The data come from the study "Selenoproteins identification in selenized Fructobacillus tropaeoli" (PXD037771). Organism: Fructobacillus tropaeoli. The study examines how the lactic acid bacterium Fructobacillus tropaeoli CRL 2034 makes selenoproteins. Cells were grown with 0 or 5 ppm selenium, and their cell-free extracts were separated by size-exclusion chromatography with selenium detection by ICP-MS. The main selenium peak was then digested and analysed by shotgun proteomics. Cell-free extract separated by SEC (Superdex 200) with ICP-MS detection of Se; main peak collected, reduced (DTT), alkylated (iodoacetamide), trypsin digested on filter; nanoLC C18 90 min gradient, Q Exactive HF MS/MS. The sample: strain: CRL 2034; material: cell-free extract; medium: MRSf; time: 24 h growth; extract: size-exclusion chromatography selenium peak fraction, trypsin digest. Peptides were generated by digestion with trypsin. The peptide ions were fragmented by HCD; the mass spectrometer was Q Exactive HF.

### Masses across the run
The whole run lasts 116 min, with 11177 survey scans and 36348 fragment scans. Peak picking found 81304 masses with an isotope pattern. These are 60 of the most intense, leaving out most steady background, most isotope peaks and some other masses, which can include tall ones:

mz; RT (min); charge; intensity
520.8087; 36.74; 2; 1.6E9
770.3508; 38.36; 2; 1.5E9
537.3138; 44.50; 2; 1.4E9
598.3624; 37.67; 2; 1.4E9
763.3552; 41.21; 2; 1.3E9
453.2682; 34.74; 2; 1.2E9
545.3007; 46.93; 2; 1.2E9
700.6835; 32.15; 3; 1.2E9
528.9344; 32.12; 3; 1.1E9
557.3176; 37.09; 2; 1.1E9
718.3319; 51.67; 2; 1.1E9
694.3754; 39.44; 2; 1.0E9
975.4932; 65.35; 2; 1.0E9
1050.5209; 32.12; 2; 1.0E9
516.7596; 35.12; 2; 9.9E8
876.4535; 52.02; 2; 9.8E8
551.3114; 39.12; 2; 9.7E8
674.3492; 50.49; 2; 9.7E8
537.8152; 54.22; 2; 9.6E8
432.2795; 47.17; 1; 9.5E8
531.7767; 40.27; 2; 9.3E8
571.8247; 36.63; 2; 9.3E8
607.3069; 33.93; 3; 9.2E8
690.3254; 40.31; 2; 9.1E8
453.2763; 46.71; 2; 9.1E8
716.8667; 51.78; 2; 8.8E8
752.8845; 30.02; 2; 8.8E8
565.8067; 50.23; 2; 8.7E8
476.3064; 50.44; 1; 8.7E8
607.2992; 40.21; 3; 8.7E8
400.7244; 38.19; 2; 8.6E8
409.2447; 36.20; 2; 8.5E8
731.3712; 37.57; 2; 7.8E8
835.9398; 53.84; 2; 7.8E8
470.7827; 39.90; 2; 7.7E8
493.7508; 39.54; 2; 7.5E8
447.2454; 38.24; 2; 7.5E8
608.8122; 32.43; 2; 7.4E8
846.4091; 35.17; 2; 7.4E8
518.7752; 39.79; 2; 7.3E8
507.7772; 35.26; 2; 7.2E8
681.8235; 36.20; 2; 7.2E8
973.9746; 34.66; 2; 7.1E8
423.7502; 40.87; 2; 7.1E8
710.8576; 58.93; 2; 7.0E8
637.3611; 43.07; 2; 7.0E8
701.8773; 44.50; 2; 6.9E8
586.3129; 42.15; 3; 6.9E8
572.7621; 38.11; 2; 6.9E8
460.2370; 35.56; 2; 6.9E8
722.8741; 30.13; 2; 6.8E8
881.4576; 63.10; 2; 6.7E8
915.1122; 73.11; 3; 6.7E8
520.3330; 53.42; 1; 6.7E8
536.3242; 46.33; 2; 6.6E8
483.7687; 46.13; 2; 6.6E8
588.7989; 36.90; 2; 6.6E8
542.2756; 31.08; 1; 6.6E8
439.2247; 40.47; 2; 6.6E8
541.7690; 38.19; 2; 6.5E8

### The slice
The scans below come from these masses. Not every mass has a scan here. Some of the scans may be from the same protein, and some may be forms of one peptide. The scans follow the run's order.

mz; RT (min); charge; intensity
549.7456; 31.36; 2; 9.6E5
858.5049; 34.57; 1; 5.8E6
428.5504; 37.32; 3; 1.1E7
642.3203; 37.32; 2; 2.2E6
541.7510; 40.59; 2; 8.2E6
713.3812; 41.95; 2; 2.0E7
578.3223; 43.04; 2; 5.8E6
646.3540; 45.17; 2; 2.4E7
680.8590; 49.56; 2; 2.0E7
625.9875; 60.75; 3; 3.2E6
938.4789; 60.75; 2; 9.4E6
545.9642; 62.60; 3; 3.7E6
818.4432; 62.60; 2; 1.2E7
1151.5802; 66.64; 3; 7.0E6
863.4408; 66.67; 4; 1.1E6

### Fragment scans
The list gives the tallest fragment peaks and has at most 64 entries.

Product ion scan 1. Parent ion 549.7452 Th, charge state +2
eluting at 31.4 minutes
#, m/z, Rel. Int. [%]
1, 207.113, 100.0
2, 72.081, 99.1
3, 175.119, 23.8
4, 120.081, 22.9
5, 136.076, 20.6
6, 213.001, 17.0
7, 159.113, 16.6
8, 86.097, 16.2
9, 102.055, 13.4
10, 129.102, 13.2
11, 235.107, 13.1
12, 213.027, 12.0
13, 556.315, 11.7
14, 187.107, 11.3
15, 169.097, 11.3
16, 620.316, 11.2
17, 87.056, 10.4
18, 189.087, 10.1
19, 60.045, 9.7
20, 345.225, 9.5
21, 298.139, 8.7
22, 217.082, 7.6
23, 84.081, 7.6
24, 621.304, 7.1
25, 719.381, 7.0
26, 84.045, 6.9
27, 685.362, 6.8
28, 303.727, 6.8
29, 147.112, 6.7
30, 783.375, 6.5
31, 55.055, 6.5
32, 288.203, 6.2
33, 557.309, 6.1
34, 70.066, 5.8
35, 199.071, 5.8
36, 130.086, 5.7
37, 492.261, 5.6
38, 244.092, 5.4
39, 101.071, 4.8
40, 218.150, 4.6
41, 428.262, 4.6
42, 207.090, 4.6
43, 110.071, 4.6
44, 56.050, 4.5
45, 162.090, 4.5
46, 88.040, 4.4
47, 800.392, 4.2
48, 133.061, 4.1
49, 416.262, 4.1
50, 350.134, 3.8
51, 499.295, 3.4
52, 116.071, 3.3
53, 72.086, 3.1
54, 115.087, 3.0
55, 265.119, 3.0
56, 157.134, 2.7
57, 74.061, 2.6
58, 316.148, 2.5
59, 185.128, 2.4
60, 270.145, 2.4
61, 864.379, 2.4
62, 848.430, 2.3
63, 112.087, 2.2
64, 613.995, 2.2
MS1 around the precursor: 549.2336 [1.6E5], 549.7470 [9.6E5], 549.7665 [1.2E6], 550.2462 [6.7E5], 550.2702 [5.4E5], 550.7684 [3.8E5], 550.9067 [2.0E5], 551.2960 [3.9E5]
ID: SFDQEM[+15.9949]GIR
Estimated probability: 0.90
Alternatives: none
Fragment ions: a1 = 60.045; immonium E-H2O = 84.045; immonium L/I = 86.097; immonium D = 88.040; immonium Q = 101.071; immonium E = 102.055; immonium R-NH3 = 112.087; immonium F = 120.081; y1 = 175.119; a2 = 207.113; b2 = 235.107; y2 = 288.203; y3 = 345.225; b3 = 350.134; y4-CH4SO = 428.262; y4 = 492.261; y5 = 621.304; y6-CH4SO = 685.362; y7-CH4SO = 800.392; y7 = 864.379

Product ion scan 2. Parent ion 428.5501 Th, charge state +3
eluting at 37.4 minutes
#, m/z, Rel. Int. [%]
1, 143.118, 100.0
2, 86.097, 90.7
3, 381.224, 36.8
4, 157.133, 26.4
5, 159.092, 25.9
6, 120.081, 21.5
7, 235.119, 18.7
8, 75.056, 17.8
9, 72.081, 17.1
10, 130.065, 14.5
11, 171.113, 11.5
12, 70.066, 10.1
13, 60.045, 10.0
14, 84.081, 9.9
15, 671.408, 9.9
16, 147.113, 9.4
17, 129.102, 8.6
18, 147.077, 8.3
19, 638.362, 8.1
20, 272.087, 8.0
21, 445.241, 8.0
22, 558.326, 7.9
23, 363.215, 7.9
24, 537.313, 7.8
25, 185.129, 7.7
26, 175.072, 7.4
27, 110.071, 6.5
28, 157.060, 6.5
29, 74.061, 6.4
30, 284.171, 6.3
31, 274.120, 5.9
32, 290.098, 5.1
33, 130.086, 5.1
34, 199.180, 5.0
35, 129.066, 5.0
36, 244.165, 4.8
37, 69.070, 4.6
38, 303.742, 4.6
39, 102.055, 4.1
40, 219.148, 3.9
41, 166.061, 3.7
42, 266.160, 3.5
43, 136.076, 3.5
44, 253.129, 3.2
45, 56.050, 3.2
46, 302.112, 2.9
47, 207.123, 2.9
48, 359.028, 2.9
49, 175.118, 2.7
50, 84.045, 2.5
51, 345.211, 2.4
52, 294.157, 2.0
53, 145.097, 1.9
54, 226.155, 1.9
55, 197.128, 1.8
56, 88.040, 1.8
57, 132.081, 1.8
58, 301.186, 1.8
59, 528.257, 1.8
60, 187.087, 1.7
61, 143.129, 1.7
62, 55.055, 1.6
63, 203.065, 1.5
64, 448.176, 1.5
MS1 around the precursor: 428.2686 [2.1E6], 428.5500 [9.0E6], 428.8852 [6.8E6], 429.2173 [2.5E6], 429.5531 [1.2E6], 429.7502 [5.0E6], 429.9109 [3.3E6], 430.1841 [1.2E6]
ID: GISSDWTGVPHK
Estimated probability: 0.99
Alternatives: none
Fragment ions: immonium S = 60.045; immonium P = 70.066; immonium V = 72.081; y1++ = 74.061; immonium K-NH3 = 84.081; immonium L/I = 86.097; immonium D = 88.040; immonium H = 110.071; y1-H2O = 129.102; y1-NH3 = 130.086; a2 = 143.118; internal-SS-CO = 147.077; y1 = 147.113; internal-SS-H2O = 157.060; immonium W = 159.092; b2 = 171.113; internal-SS = 175.072; internal-VP = 197.128; internal-SD = 203.065; internal-PH-CO = 207.123; internal-PH = 235.119; y2-H2O = 266.160; internal-SSD-H2O = 272.087; internal-DW-CO = 274.120; y2 = 284.171; internal-SSD = 290.098; internal-DW = 302.112; y3-H2O = 363.215; y3 = 381.224; y5 = 537.313; y6 = 638.362
Likely also present: AIILSGGPK/2 at m/z 428.27, with b2 = 185.129; y2 = 244.165; y3 = 301.186; y5 = 445.241; y6 = 558.326; y7 = 671.408

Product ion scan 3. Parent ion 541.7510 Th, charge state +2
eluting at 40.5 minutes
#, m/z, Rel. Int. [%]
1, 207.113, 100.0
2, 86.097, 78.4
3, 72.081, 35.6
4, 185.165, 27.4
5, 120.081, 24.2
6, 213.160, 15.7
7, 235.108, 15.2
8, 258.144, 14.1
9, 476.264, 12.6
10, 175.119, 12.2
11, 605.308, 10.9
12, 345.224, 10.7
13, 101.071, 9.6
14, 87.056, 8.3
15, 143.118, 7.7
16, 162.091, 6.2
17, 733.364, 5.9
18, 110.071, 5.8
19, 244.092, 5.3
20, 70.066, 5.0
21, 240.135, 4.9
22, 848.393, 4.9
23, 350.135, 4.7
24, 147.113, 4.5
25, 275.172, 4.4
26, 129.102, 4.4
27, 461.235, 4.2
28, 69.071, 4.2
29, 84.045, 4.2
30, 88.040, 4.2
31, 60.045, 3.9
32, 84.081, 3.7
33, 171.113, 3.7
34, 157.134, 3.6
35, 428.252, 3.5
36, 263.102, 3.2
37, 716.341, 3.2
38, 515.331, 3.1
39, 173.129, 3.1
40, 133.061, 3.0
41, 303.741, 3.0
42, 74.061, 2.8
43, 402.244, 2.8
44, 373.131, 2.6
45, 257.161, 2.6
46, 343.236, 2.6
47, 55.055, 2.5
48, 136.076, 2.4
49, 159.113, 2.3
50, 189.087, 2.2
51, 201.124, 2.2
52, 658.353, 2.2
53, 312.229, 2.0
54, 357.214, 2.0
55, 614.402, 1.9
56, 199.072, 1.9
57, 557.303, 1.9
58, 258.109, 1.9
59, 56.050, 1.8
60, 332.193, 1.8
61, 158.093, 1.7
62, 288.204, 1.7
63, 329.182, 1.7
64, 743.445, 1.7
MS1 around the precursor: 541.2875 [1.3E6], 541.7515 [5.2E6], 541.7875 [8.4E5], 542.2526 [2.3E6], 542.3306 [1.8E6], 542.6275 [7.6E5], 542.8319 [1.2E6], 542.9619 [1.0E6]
Against scan 1, the neutral mass is about 15.99 Da lighter. The peaks in common include scan 1's b2, b3, y1, y2 and y3. Shifted by that mass: scan 1's y4 to 476.264, y5 to 605.308, y7 to 848.393.
ID: SFDQEMGIR
Estimated probability: 0.99
Alternatives: none
Fragment ions: a1 = 60.045; immonium E-H2O = 84.045; immonium L/I = 86.097; immonium D = 88.040; immonium Q = 101.071; immonium F = 120.081; internal-GI-CO = 143.118; y1-NH3 = 158.093; internal-GI = 171.113; y1 = 175.119; a2 = 207.113; b2 = 235.108; internal-DQ = 244.092; internal-QE = 258.109; internal-FD = 263.102; y2 = 288.204; y3 = 345.224; b3 = 350.135; y4 = 476.264; y5 = 605.308; y6-NH3 = 716.341; y6 = 733.364; y7 = 848.393
Likely also present: VIVLTGPAGAGK/2 at m/z 541.83, with y1 = 147.113; b2 = 213.160; y3 = 275.172; b3 = 312.229; y4 = 332.193; y7 = 557.303; y8 = 658.353

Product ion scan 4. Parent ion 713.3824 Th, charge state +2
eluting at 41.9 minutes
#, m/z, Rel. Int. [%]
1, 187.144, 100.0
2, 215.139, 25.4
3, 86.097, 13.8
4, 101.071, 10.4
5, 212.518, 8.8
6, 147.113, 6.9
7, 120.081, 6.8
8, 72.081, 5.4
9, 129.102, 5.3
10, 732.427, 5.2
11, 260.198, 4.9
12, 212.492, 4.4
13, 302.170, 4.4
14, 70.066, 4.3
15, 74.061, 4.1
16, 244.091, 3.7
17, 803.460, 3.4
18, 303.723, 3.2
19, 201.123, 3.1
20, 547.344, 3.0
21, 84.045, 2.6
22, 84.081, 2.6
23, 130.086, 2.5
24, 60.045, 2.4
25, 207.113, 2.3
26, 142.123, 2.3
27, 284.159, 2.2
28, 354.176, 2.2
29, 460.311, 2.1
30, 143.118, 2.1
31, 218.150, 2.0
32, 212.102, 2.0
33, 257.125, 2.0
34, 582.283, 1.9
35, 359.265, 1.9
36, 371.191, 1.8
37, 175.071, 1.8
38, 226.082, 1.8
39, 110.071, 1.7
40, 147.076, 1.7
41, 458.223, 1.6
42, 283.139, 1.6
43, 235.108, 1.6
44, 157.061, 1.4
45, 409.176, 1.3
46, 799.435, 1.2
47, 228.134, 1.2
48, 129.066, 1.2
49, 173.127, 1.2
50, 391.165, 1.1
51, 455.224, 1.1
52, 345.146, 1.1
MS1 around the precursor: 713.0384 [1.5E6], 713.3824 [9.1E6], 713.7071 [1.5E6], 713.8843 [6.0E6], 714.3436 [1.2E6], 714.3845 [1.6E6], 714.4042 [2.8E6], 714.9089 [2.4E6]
ID: TISSSFAGQSTVIK
Estimated probability: 0.99
Alternatives: none
Fragment ions: immonium S = 60.045; immonium V = 72.081; a1 = 74.061; immonium Q-NH3 = 84.045; immonium K-NH3 = 84.081; immonium L/I = 86.097; immonium Q = 101.071; immonium F = 120.081; internal-AG = 129.066; y1-H2O = 129.102; y1-NH3 = 130.086; internal-SS-CO = 147.076; y1 = 147.113; internal-SS-H2O = 157.061; internal-IS-CO = 173.127; internal-SS = 175.071; a2 = 187.144; internal-IS = 201.123; internal-SF-CO = 207.113; b2 = 215.139; internal-SF = 235.108; internal-AGQ = 257.125; y2 = 260.198; b3-H2O = 284.159; b3 = 302.170; y3 = 359.265; b4-H2O = 371.191; b5-H2O = 458.223; y4 = 460.311; y5 = 547.344; y7 = 732.427; y8 = 803.460

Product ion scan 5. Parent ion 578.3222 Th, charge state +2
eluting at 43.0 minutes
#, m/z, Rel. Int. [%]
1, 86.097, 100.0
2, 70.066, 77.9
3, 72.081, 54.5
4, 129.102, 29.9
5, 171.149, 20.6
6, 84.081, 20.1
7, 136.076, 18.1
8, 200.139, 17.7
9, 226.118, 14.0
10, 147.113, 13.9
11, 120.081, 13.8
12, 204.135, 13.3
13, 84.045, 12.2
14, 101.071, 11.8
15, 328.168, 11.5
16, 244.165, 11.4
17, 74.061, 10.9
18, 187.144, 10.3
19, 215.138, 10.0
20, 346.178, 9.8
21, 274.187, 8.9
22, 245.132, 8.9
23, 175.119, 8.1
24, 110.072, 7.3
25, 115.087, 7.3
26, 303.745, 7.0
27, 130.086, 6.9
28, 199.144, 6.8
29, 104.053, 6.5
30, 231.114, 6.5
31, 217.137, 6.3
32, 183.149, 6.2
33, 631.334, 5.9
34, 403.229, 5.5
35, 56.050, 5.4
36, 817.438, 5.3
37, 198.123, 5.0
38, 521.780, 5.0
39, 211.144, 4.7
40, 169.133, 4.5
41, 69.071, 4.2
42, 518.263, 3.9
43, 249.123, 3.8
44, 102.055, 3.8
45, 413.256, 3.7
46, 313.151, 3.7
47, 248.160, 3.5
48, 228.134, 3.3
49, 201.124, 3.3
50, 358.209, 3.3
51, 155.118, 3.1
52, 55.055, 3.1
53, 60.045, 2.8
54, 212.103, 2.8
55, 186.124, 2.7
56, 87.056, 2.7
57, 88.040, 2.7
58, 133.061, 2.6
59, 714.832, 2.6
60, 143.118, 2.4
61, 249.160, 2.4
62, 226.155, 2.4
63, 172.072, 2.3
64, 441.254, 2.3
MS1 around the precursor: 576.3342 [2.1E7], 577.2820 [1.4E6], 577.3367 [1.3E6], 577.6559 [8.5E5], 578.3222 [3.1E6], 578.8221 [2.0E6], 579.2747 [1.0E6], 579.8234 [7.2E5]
ID: IPQSVIDEVR
Estimated probability: 0.99
Alternatives: none
Fragment ions: immonium S = 60.045; immonium P = 70.066; immonium V = 72.081; immonium E-H2O = 84.045; immonium L/I = 86.097; immonium D = 88.040; immonium Q = 101.071; immonium E = 102.055; y1 = 175.119; a2 = 183.149; internal-PQ-CO = 198.123; b2 = 211.144; internal-PQ = 226.118; y2 = 274.187; internal-PQS = 313.151; y3 = 403.229; y4 = 518.263; y9++ = 521.780; y5 = 631.334; y7 = 817.438

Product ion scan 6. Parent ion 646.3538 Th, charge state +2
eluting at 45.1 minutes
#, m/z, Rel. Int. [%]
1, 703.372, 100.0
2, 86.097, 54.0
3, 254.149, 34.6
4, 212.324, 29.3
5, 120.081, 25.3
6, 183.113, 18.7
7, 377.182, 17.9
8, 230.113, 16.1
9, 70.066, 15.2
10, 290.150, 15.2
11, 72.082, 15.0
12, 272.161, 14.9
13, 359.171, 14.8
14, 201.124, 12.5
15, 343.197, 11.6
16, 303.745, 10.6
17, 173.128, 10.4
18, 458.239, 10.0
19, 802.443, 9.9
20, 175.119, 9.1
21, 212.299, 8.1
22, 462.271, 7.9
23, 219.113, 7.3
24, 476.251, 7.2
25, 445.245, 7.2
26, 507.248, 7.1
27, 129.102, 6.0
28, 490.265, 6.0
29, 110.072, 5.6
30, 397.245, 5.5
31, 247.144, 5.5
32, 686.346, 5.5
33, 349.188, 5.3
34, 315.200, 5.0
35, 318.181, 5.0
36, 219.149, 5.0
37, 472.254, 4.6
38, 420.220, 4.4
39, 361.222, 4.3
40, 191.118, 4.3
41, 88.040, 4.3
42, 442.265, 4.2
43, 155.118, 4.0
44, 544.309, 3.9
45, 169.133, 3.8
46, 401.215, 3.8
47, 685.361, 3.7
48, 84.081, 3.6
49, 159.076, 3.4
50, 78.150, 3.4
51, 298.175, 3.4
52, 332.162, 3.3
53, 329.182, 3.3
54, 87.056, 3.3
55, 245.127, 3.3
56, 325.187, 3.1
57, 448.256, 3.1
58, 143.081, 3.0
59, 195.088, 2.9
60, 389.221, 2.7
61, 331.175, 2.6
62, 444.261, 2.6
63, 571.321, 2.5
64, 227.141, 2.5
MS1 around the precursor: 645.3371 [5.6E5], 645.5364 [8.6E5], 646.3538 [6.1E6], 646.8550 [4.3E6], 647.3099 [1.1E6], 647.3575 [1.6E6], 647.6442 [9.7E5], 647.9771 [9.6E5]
ID: LSAAFVPVSSASR
Estimated probability: 0.99
Alternatives: none
Fragment ions: immonium P = 70.066; immonium V = 72.082; immonium L/I = 86.097; immonium F = 120.081; internal-AA = 143.081; internal-SA = 159.076; a2 = 173.128; y1 = 175.119; b2-H2O = 183.113; internal-AF-CO = 191.118; b2 = 201.124; internal-AF = 219.113; internal-FV-CO = 219.149; internal-SAA = 230.113; y2-NH3 = 245.127; internal-FV = 247.144; b3-H2O = 254.149; b3 = 272.161; internal-AAF = 290.150; a4 = 315.200; internal-AFV = 318.181; b4-H2O = 325.187; b4 = 343.197; internal-SAAF = 377.182; internal-AAFV = 389.221; y4 = 420.220; a5 = 462.271; b5-H2O = 472.254; b5 = 490.265; y5 = 507.248; b6-H2O = 571.321; y7-H2O = 685.361; y7-NH3 = 686.346; y7 = 703.372; y8 = 802.443

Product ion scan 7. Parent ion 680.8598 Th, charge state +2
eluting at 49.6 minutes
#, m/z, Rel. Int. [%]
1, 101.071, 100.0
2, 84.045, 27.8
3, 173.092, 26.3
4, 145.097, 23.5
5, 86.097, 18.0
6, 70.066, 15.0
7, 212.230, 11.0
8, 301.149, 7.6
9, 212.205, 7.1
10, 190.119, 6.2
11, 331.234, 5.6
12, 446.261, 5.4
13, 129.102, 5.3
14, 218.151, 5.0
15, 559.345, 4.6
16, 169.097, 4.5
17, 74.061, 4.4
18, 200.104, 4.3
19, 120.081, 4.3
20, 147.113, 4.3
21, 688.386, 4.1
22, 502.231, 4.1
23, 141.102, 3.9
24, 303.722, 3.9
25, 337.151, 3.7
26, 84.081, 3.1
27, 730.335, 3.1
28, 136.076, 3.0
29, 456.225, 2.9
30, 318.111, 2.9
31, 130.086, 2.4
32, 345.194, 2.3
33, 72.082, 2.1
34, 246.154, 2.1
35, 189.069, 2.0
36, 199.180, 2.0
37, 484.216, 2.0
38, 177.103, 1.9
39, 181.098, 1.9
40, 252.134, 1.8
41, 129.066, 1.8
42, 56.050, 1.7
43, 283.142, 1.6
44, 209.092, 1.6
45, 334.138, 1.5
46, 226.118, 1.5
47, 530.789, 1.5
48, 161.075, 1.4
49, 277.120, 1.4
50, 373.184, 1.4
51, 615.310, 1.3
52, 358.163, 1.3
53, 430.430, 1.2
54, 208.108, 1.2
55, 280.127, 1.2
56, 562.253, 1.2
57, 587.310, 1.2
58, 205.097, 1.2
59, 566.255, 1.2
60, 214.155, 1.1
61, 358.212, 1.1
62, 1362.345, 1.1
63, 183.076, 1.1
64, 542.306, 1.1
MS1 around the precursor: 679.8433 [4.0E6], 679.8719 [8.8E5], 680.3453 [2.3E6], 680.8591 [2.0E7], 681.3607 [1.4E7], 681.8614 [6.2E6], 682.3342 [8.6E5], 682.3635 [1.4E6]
ID: TAQPAGFEIDLAK
Estimated probability: 0.99
Alternatives: none
Fragment ions: immonium P = 70.066; a1 = 74.061; immonium E-H2O = 84.045; immonium K-NH3 = 84.081; immonium L/I = 86.097; immonium Q = 101.071; immonium F = 120.081; y1-H2O = 129.102; y1-NH3 = 130.086; a2 = 145.097; y1 = 147.113; b2 = 173.092; y2 = 218.151; internal-PAG = 226.118; b3-H2O = 283.142; b3 = 301.149; y3 = 331.234; internal-GFE = 334.138; internal-EID = 358.163; y4 = 446.261; internal-PAGFE = 502.231; y10++ = 530.789; y5 = 559.345; internal-PAGFEI = 615.310; y6 = 688.386

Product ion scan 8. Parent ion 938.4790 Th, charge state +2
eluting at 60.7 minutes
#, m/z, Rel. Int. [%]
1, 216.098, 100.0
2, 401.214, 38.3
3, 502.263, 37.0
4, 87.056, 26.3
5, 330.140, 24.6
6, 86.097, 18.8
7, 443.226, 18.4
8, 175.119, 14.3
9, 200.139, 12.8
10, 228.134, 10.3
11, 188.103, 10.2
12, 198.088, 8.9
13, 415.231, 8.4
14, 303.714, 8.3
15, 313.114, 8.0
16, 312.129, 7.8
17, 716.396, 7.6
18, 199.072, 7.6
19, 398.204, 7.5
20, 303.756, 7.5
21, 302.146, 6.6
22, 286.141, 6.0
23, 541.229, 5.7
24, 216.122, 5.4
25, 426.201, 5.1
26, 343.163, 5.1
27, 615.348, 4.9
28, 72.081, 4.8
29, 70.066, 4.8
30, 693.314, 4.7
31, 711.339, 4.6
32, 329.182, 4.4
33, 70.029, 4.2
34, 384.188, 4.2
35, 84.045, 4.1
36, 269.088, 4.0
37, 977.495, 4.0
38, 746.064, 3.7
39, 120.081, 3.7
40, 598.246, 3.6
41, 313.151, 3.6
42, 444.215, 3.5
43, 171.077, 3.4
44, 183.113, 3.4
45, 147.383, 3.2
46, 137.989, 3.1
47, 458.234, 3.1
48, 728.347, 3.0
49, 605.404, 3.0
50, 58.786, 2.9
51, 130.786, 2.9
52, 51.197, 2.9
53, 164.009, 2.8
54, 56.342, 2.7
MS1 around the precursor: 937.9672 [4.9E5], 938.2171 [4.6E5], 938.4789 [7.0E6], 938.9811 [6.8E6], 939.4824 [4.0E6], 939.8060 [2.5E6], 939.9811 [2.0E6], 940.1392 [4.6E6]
ID: NTNIDGLISTMTITPER
Estimated probability: 0.99
Alternatives: none
Fragment ions: immonium P = 70.066; immonium E-H2O = 84.045; immonium L/I = 86.097; a1 = 87.056; y1 = 175.119; a2 = 188.103; b2-H2O = 198.088; b2-NH3 = 199.072; internal-NI-CO = 200.139; b2 = 216.098; internal-NI = 228.134; internal-IDG = 286.141; a3 = 302.146; b3-H2O = 312.129; b3-NH3 = 313.114; internal-TNI = 329.182; b3 = 330.140; internal-NID = 343.163; y3-NH3 = 384.188; y3 = 401.214; a4 = 415.231; b4-NH3 = 426.201; b4 = 443.226; y4 = 502.263; b5-NH3 = 541.229; b6-NH3 = 598.246; y5 = 615.348; b7-NH3 = 711.339; y6 = 716.396

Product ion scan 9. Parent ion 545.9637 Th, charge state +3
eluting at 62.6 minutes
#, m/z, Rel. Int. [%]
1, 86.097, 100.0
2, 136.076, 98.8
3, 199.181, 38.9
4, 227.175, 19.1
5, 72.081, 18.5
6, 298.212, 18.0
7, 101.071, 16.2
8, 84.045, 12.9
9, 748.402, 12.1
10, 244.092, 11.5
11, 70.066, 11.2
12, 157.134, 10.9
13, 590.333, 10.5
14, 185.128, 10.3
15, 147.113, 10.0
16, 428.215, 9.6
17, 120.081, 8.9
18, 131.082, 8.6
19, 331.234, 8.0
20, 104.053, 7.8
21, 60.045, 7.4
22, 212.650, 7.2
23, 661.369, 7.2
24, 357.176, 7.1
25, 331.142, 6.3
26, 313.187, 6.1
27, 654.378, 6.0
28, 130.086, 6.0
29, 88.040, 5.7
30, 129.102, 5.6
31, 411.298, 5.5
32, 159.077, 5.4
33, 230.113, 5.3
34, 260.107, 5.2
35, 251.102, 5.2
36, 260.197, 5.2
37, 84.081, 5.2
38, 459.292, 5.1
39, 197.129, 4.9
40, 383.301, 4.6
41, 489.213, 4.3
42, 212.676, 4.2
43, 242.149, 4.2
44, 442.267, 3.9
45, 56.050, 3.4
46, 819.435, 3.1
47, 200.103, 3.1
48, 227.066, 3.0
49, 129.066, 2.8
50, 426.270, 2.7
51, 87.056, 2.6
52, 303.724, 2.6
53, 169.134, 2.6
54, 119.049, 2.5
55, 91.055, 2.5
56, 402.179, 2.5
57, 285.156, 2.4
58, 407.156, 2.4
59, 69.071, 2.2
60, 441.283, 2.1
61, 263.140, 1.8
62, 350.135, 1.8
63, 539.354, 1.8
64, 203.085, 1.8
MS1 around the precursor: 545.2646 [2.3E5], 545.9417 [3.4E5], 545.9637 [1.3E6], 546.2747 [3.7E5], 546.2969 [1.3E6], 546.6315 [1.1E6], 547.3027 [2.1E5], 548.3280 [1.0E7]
ID: IIALQDYASAMQALK
Estimated probability: 0.99
Alternatives: none
Fragment ions: immonium S = 60.045; immonium Q-NH3 = 84.045; immonium K-NH3 = 84.081; immonium L/I = 86.097; immonium D = 88.040; immonium Q = 101.071; immonium M = 104.053; y1-H2O = 129.102; y1-NH3 = 130.086; internal-AS-CO = 131.082; immonium Y = 136.076; y1 = 147.113; internal-IA-CO = 157.134; internal-AS = 159.077; internal-IA = 185.128; a2 = 199.181; internal-QA = 200.103; internal-AM = 203.085; b2 = 227.175; internal-ASA = 230.113; internal-LQ = 242.149; internal-QD = 244.092; internal-MQ = 260.107; y2 = 260.197; b3 = 298.212; internal-ALQ = 313.187; internal-AMQ = 331.142; y3 = 331.234; internal-DYA = 350.135; internal-LQD = 357.176; a4 = 383.301; internal-AMQA = 402.179; internal-QDY = 407.156; b4 = 411.298; internal-IALQ = 426.270; internal-ALQD = 428.215; y4-H2O = 441.283; y4-NH3 = 442.267; y4 = 459.292; b5 = 539.354; y5 = 590.333; b6 = 654.378; y6 = 661.369; y7 = 748.402; y8 = 819.435

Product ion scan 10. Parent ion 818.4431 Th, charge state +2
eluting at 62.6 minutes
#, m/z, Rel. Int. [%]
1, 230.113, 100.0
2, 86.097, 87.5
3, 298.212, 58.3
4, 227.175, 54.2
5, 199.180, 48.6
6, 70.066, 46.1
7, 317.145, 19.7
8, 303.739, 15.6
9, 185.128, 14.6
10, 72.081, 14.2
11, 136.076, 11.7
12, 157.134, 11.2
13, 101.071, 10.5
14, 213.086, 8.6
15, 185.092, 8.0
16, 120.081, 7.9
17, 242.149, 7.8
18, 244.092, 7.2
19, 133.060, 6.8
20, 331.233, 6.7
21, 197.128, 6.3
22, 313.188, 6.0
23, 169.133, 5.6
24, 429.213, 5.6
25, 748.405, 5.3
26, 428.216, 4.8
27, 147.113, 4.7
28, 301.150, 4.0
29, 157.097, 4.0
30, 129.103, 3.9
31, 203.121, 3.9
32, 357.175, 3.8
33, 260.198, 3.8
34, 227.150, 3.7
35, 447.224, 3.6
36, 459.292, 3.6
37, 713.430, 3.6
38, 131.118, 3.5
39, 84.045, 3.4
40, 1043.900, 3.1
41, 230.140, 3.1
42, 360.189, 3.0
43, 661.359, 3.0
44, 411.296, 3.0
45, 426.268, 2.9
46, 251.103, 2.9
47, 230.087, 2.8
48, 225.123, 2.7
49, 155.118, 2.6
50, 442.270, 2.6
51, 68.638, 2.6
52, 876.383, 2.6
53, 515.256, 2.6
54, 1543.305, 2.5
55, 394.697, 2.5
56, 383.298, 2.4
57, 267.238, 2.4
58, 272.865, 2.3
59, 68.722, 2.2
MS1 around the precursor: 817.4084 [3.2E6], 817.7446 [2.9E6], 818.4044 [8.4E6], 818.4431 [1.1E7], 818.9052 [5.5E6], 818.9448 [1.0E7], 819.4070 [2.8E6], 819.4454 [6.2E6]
The same neutral mass as scan 9, in a different charge state and at about the same time. Recurring here: that scan's b3, b4, y1, y2, y3, y4, y6 and y7.
ID: IIALQDYASAMQALK
Estimated probability: 0.99
Alternatives: none
Fragment ions: immonium Q-NH3 = 84.045; immonium L/I = 86.097; immonium Q = 101.071; y1-H2O = 129.103; immonium Y = 136.076; y1 = 147.113; internal-IA-CO = 157.134; internal-IA = 185.128; a2 = 199.180; b2 = 227.175; internal-ASA = 230.113; internal-LQ = 242.149; internal-QD = 244.092; y2 = 260.198; b3 = 298.212; internal-ALQ = 313.188; y3 = 331.233; internal-LQD = 357.175; b4 = 411.296; internal-IALQ = 426.268; internal-ALQD = 428.216; y4-NH3 = 442.270; y4 = 459.292; y6 = 661.359; y7 = 748.405

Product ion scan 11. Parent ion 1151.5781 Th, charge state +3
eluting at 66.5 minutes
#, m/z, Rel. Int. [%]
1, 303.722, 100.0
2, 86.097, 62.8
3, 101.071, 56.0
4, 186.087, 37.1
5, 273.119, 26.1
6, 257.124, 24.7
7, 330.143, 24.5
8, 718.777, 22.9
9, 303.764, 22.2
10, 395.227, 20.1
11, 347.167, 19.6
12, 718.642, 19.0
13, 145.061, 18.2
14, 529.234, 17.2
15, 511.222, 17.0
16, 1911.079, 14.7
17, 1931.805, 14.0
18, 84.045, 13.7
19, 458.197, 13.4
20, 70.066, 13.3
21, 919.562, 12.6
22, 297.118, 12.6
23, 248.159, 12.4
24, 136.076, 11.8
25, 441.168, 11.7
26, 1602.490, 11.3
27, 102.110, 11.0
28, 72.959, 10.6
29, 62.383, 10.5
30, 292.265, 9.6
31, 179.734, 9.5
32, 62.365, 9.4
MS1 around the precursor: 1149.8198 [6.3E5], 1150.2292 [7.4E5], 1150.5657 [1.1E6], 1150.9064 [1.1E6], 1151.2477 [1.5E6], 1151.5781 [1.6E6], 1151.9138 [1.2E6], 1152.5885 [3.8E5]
ID: SGQGQALSTDNAILYGLATENPEYHLVGGVFTK selected as M+2
Estimated probability: 0.55
Alternatives: none
Fragment ions: immonium P = 70.066; immonium E-H2O = 84.045; immonium L/I = 86.097; immonium Q = 101.071; immonium Y = 136.076; b2 = 145.061; y2 = 248.159; internal-GQA = 257.124; b3 = 273.119; b4 = 330.143; y3 = 395.227; b5-NH3 = 441.168; b5 = 458.197; b6-H2O = 511.222; b6 = 529.234

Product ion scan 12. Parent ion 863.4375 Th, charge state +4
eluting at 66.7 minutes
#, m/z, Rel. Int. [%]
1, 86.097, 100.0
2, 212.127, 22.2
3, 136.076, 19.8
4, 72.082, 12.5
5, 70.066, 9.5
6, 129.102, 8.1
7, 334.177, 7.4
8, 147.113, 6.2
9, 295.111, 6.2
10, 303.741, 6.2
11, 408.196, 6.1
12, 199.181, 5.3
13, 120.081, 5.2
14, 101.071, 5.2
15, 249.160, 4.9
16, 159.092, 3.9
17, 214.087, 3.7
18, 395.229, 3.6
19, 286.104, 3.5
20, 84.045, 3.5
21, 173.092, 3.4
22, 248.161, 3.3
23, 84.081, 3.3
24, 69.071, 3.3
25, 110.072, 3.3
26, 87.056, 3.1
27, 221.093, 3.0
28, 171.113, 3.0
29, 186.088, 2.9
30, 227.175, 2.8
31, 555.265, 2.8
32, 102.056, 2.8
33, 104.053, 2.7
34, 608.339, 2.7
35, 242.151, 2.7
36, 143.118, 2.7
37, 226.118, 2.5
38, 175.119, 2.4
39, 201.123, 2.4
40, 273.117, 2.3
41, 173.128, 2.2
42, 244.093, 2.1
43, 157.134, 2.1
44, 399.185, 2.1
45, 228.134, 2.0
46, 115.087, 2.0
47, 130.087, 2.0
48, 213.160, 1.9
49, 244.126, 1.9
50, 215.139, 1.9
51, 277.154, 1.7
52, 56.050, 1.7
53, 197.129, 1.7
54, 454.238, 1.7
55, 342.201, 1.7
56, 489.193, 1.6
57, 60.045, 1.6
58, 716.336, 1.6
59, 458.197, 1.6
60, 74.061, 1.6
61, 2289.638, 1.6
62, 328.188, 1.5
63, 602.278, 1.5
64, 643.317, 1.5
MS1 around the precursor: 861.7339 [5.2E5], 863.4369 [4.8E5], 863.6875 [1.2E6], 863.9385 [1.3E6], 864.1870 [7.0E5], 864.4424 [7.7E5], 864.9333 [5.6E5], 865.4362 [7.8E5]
ID: SGQGQALSTDNAILYGLATENPEYHLVGGVFTK
Estimated probability: 0.60
Alternatives: none
Fragment ions: a1 = 60.045; immonium P = 70.066; immonium V = 72.082; y1++ = 74.061; immonium E-H2O = 84.045; immonium K-NH3 = 84.081; immonium L/I = 86.097; immonium N = 87.056; immonium Q = 101.071; immonium E = 102.056; immonium H = 110.072; immonium F = 120.081; y1-H2O = 129.102; y1-NH3 = 130.087; immonium Y = 136.076; internal-GL-CO = 143.118; y1 = 147.113; internal-GL = 171.113; internal-AT = 173.092; internal-LS-CO = 173.128; internal-GQ = 186.088; internal-IL-CO = 199.181; internal-LS = 201.123; internal-LV = 213.160; internal-YG = 221.093; internal-IL = 227.175; internal-GLA = 242.151; internal-EN = 244.093; y2 = 248.161; internal-LY-CO = 249.160; b3 = 273.117; internal-LY = 277.154; internal-LYG = 334.177; y3 = 395.229; b5 = 458.197; y6 = 608.339

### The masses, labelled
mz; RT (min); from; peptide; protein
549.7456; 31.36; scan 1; SFDQEM[+15.9949]GIR; Permease component (YadH) (A0ABN9YVI7)
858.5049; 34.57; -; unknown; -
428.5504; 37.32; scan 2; GISSDWTGVPHK; Permease component (YadH) (A0ABN9YVI7)
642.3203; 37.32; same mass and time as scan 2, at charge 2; GISSDWTGVPHK; Permease component (YadH) (A0ABN9YVI7)
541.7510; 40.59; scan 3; SFDQEMGIR; Permease component (YadH) (A0ABN9YVI7)
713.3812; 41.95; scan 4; TISSSFAGQSTVIK; Permease component (YadH) (A0ABN9YVI7)
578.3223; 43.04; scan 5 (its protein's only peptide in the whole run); IPQSVIDEVR; dnaG (rests on one peptide)
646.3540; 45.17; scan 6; LSAAFVPVSSASR; glnH
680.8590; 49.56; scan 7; TAQPAGFEIDLAK; glnH
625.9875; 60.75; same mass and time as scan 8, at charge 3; NTNIDGLISTMTITPER; glnH
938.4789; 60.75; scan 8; NTNIDGLISTMTITPER; glnH
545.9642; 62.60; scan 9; IIALQDYASAMQALK; glnH
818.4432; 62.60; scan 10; IIALQDYASAMQALK; glnH
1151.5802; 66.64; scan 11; SGQGQALSTDNAILYGLATENPEYHLVGGVFTK selected as M+2 (uncertain); glnH, if the peptide is right
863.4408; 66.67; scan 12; SGQGQALSTDNAILYGLATENPEYHLVGGVFTK (uncertain); glnH, if the peptide is right

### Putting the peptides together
- Scans 1, 2, 3 and 4: 3 peptides of Permease component (YadH) (R53137_KAKDMLNK_01184, A0ABN9YVI7). These scans cover residues 40-51 and 224-246 of its 288 residues.
- Scans 6, 7, 8, 9 and 10: 4 peptides of Amino acid ABC transporter periplasmic protein (glnH, A0A3F3H9I2). These scans cover residues 69-81, 95-107, 113-129 and 188-202 of its 289 residues. Scans 11 and 12 may belong here too.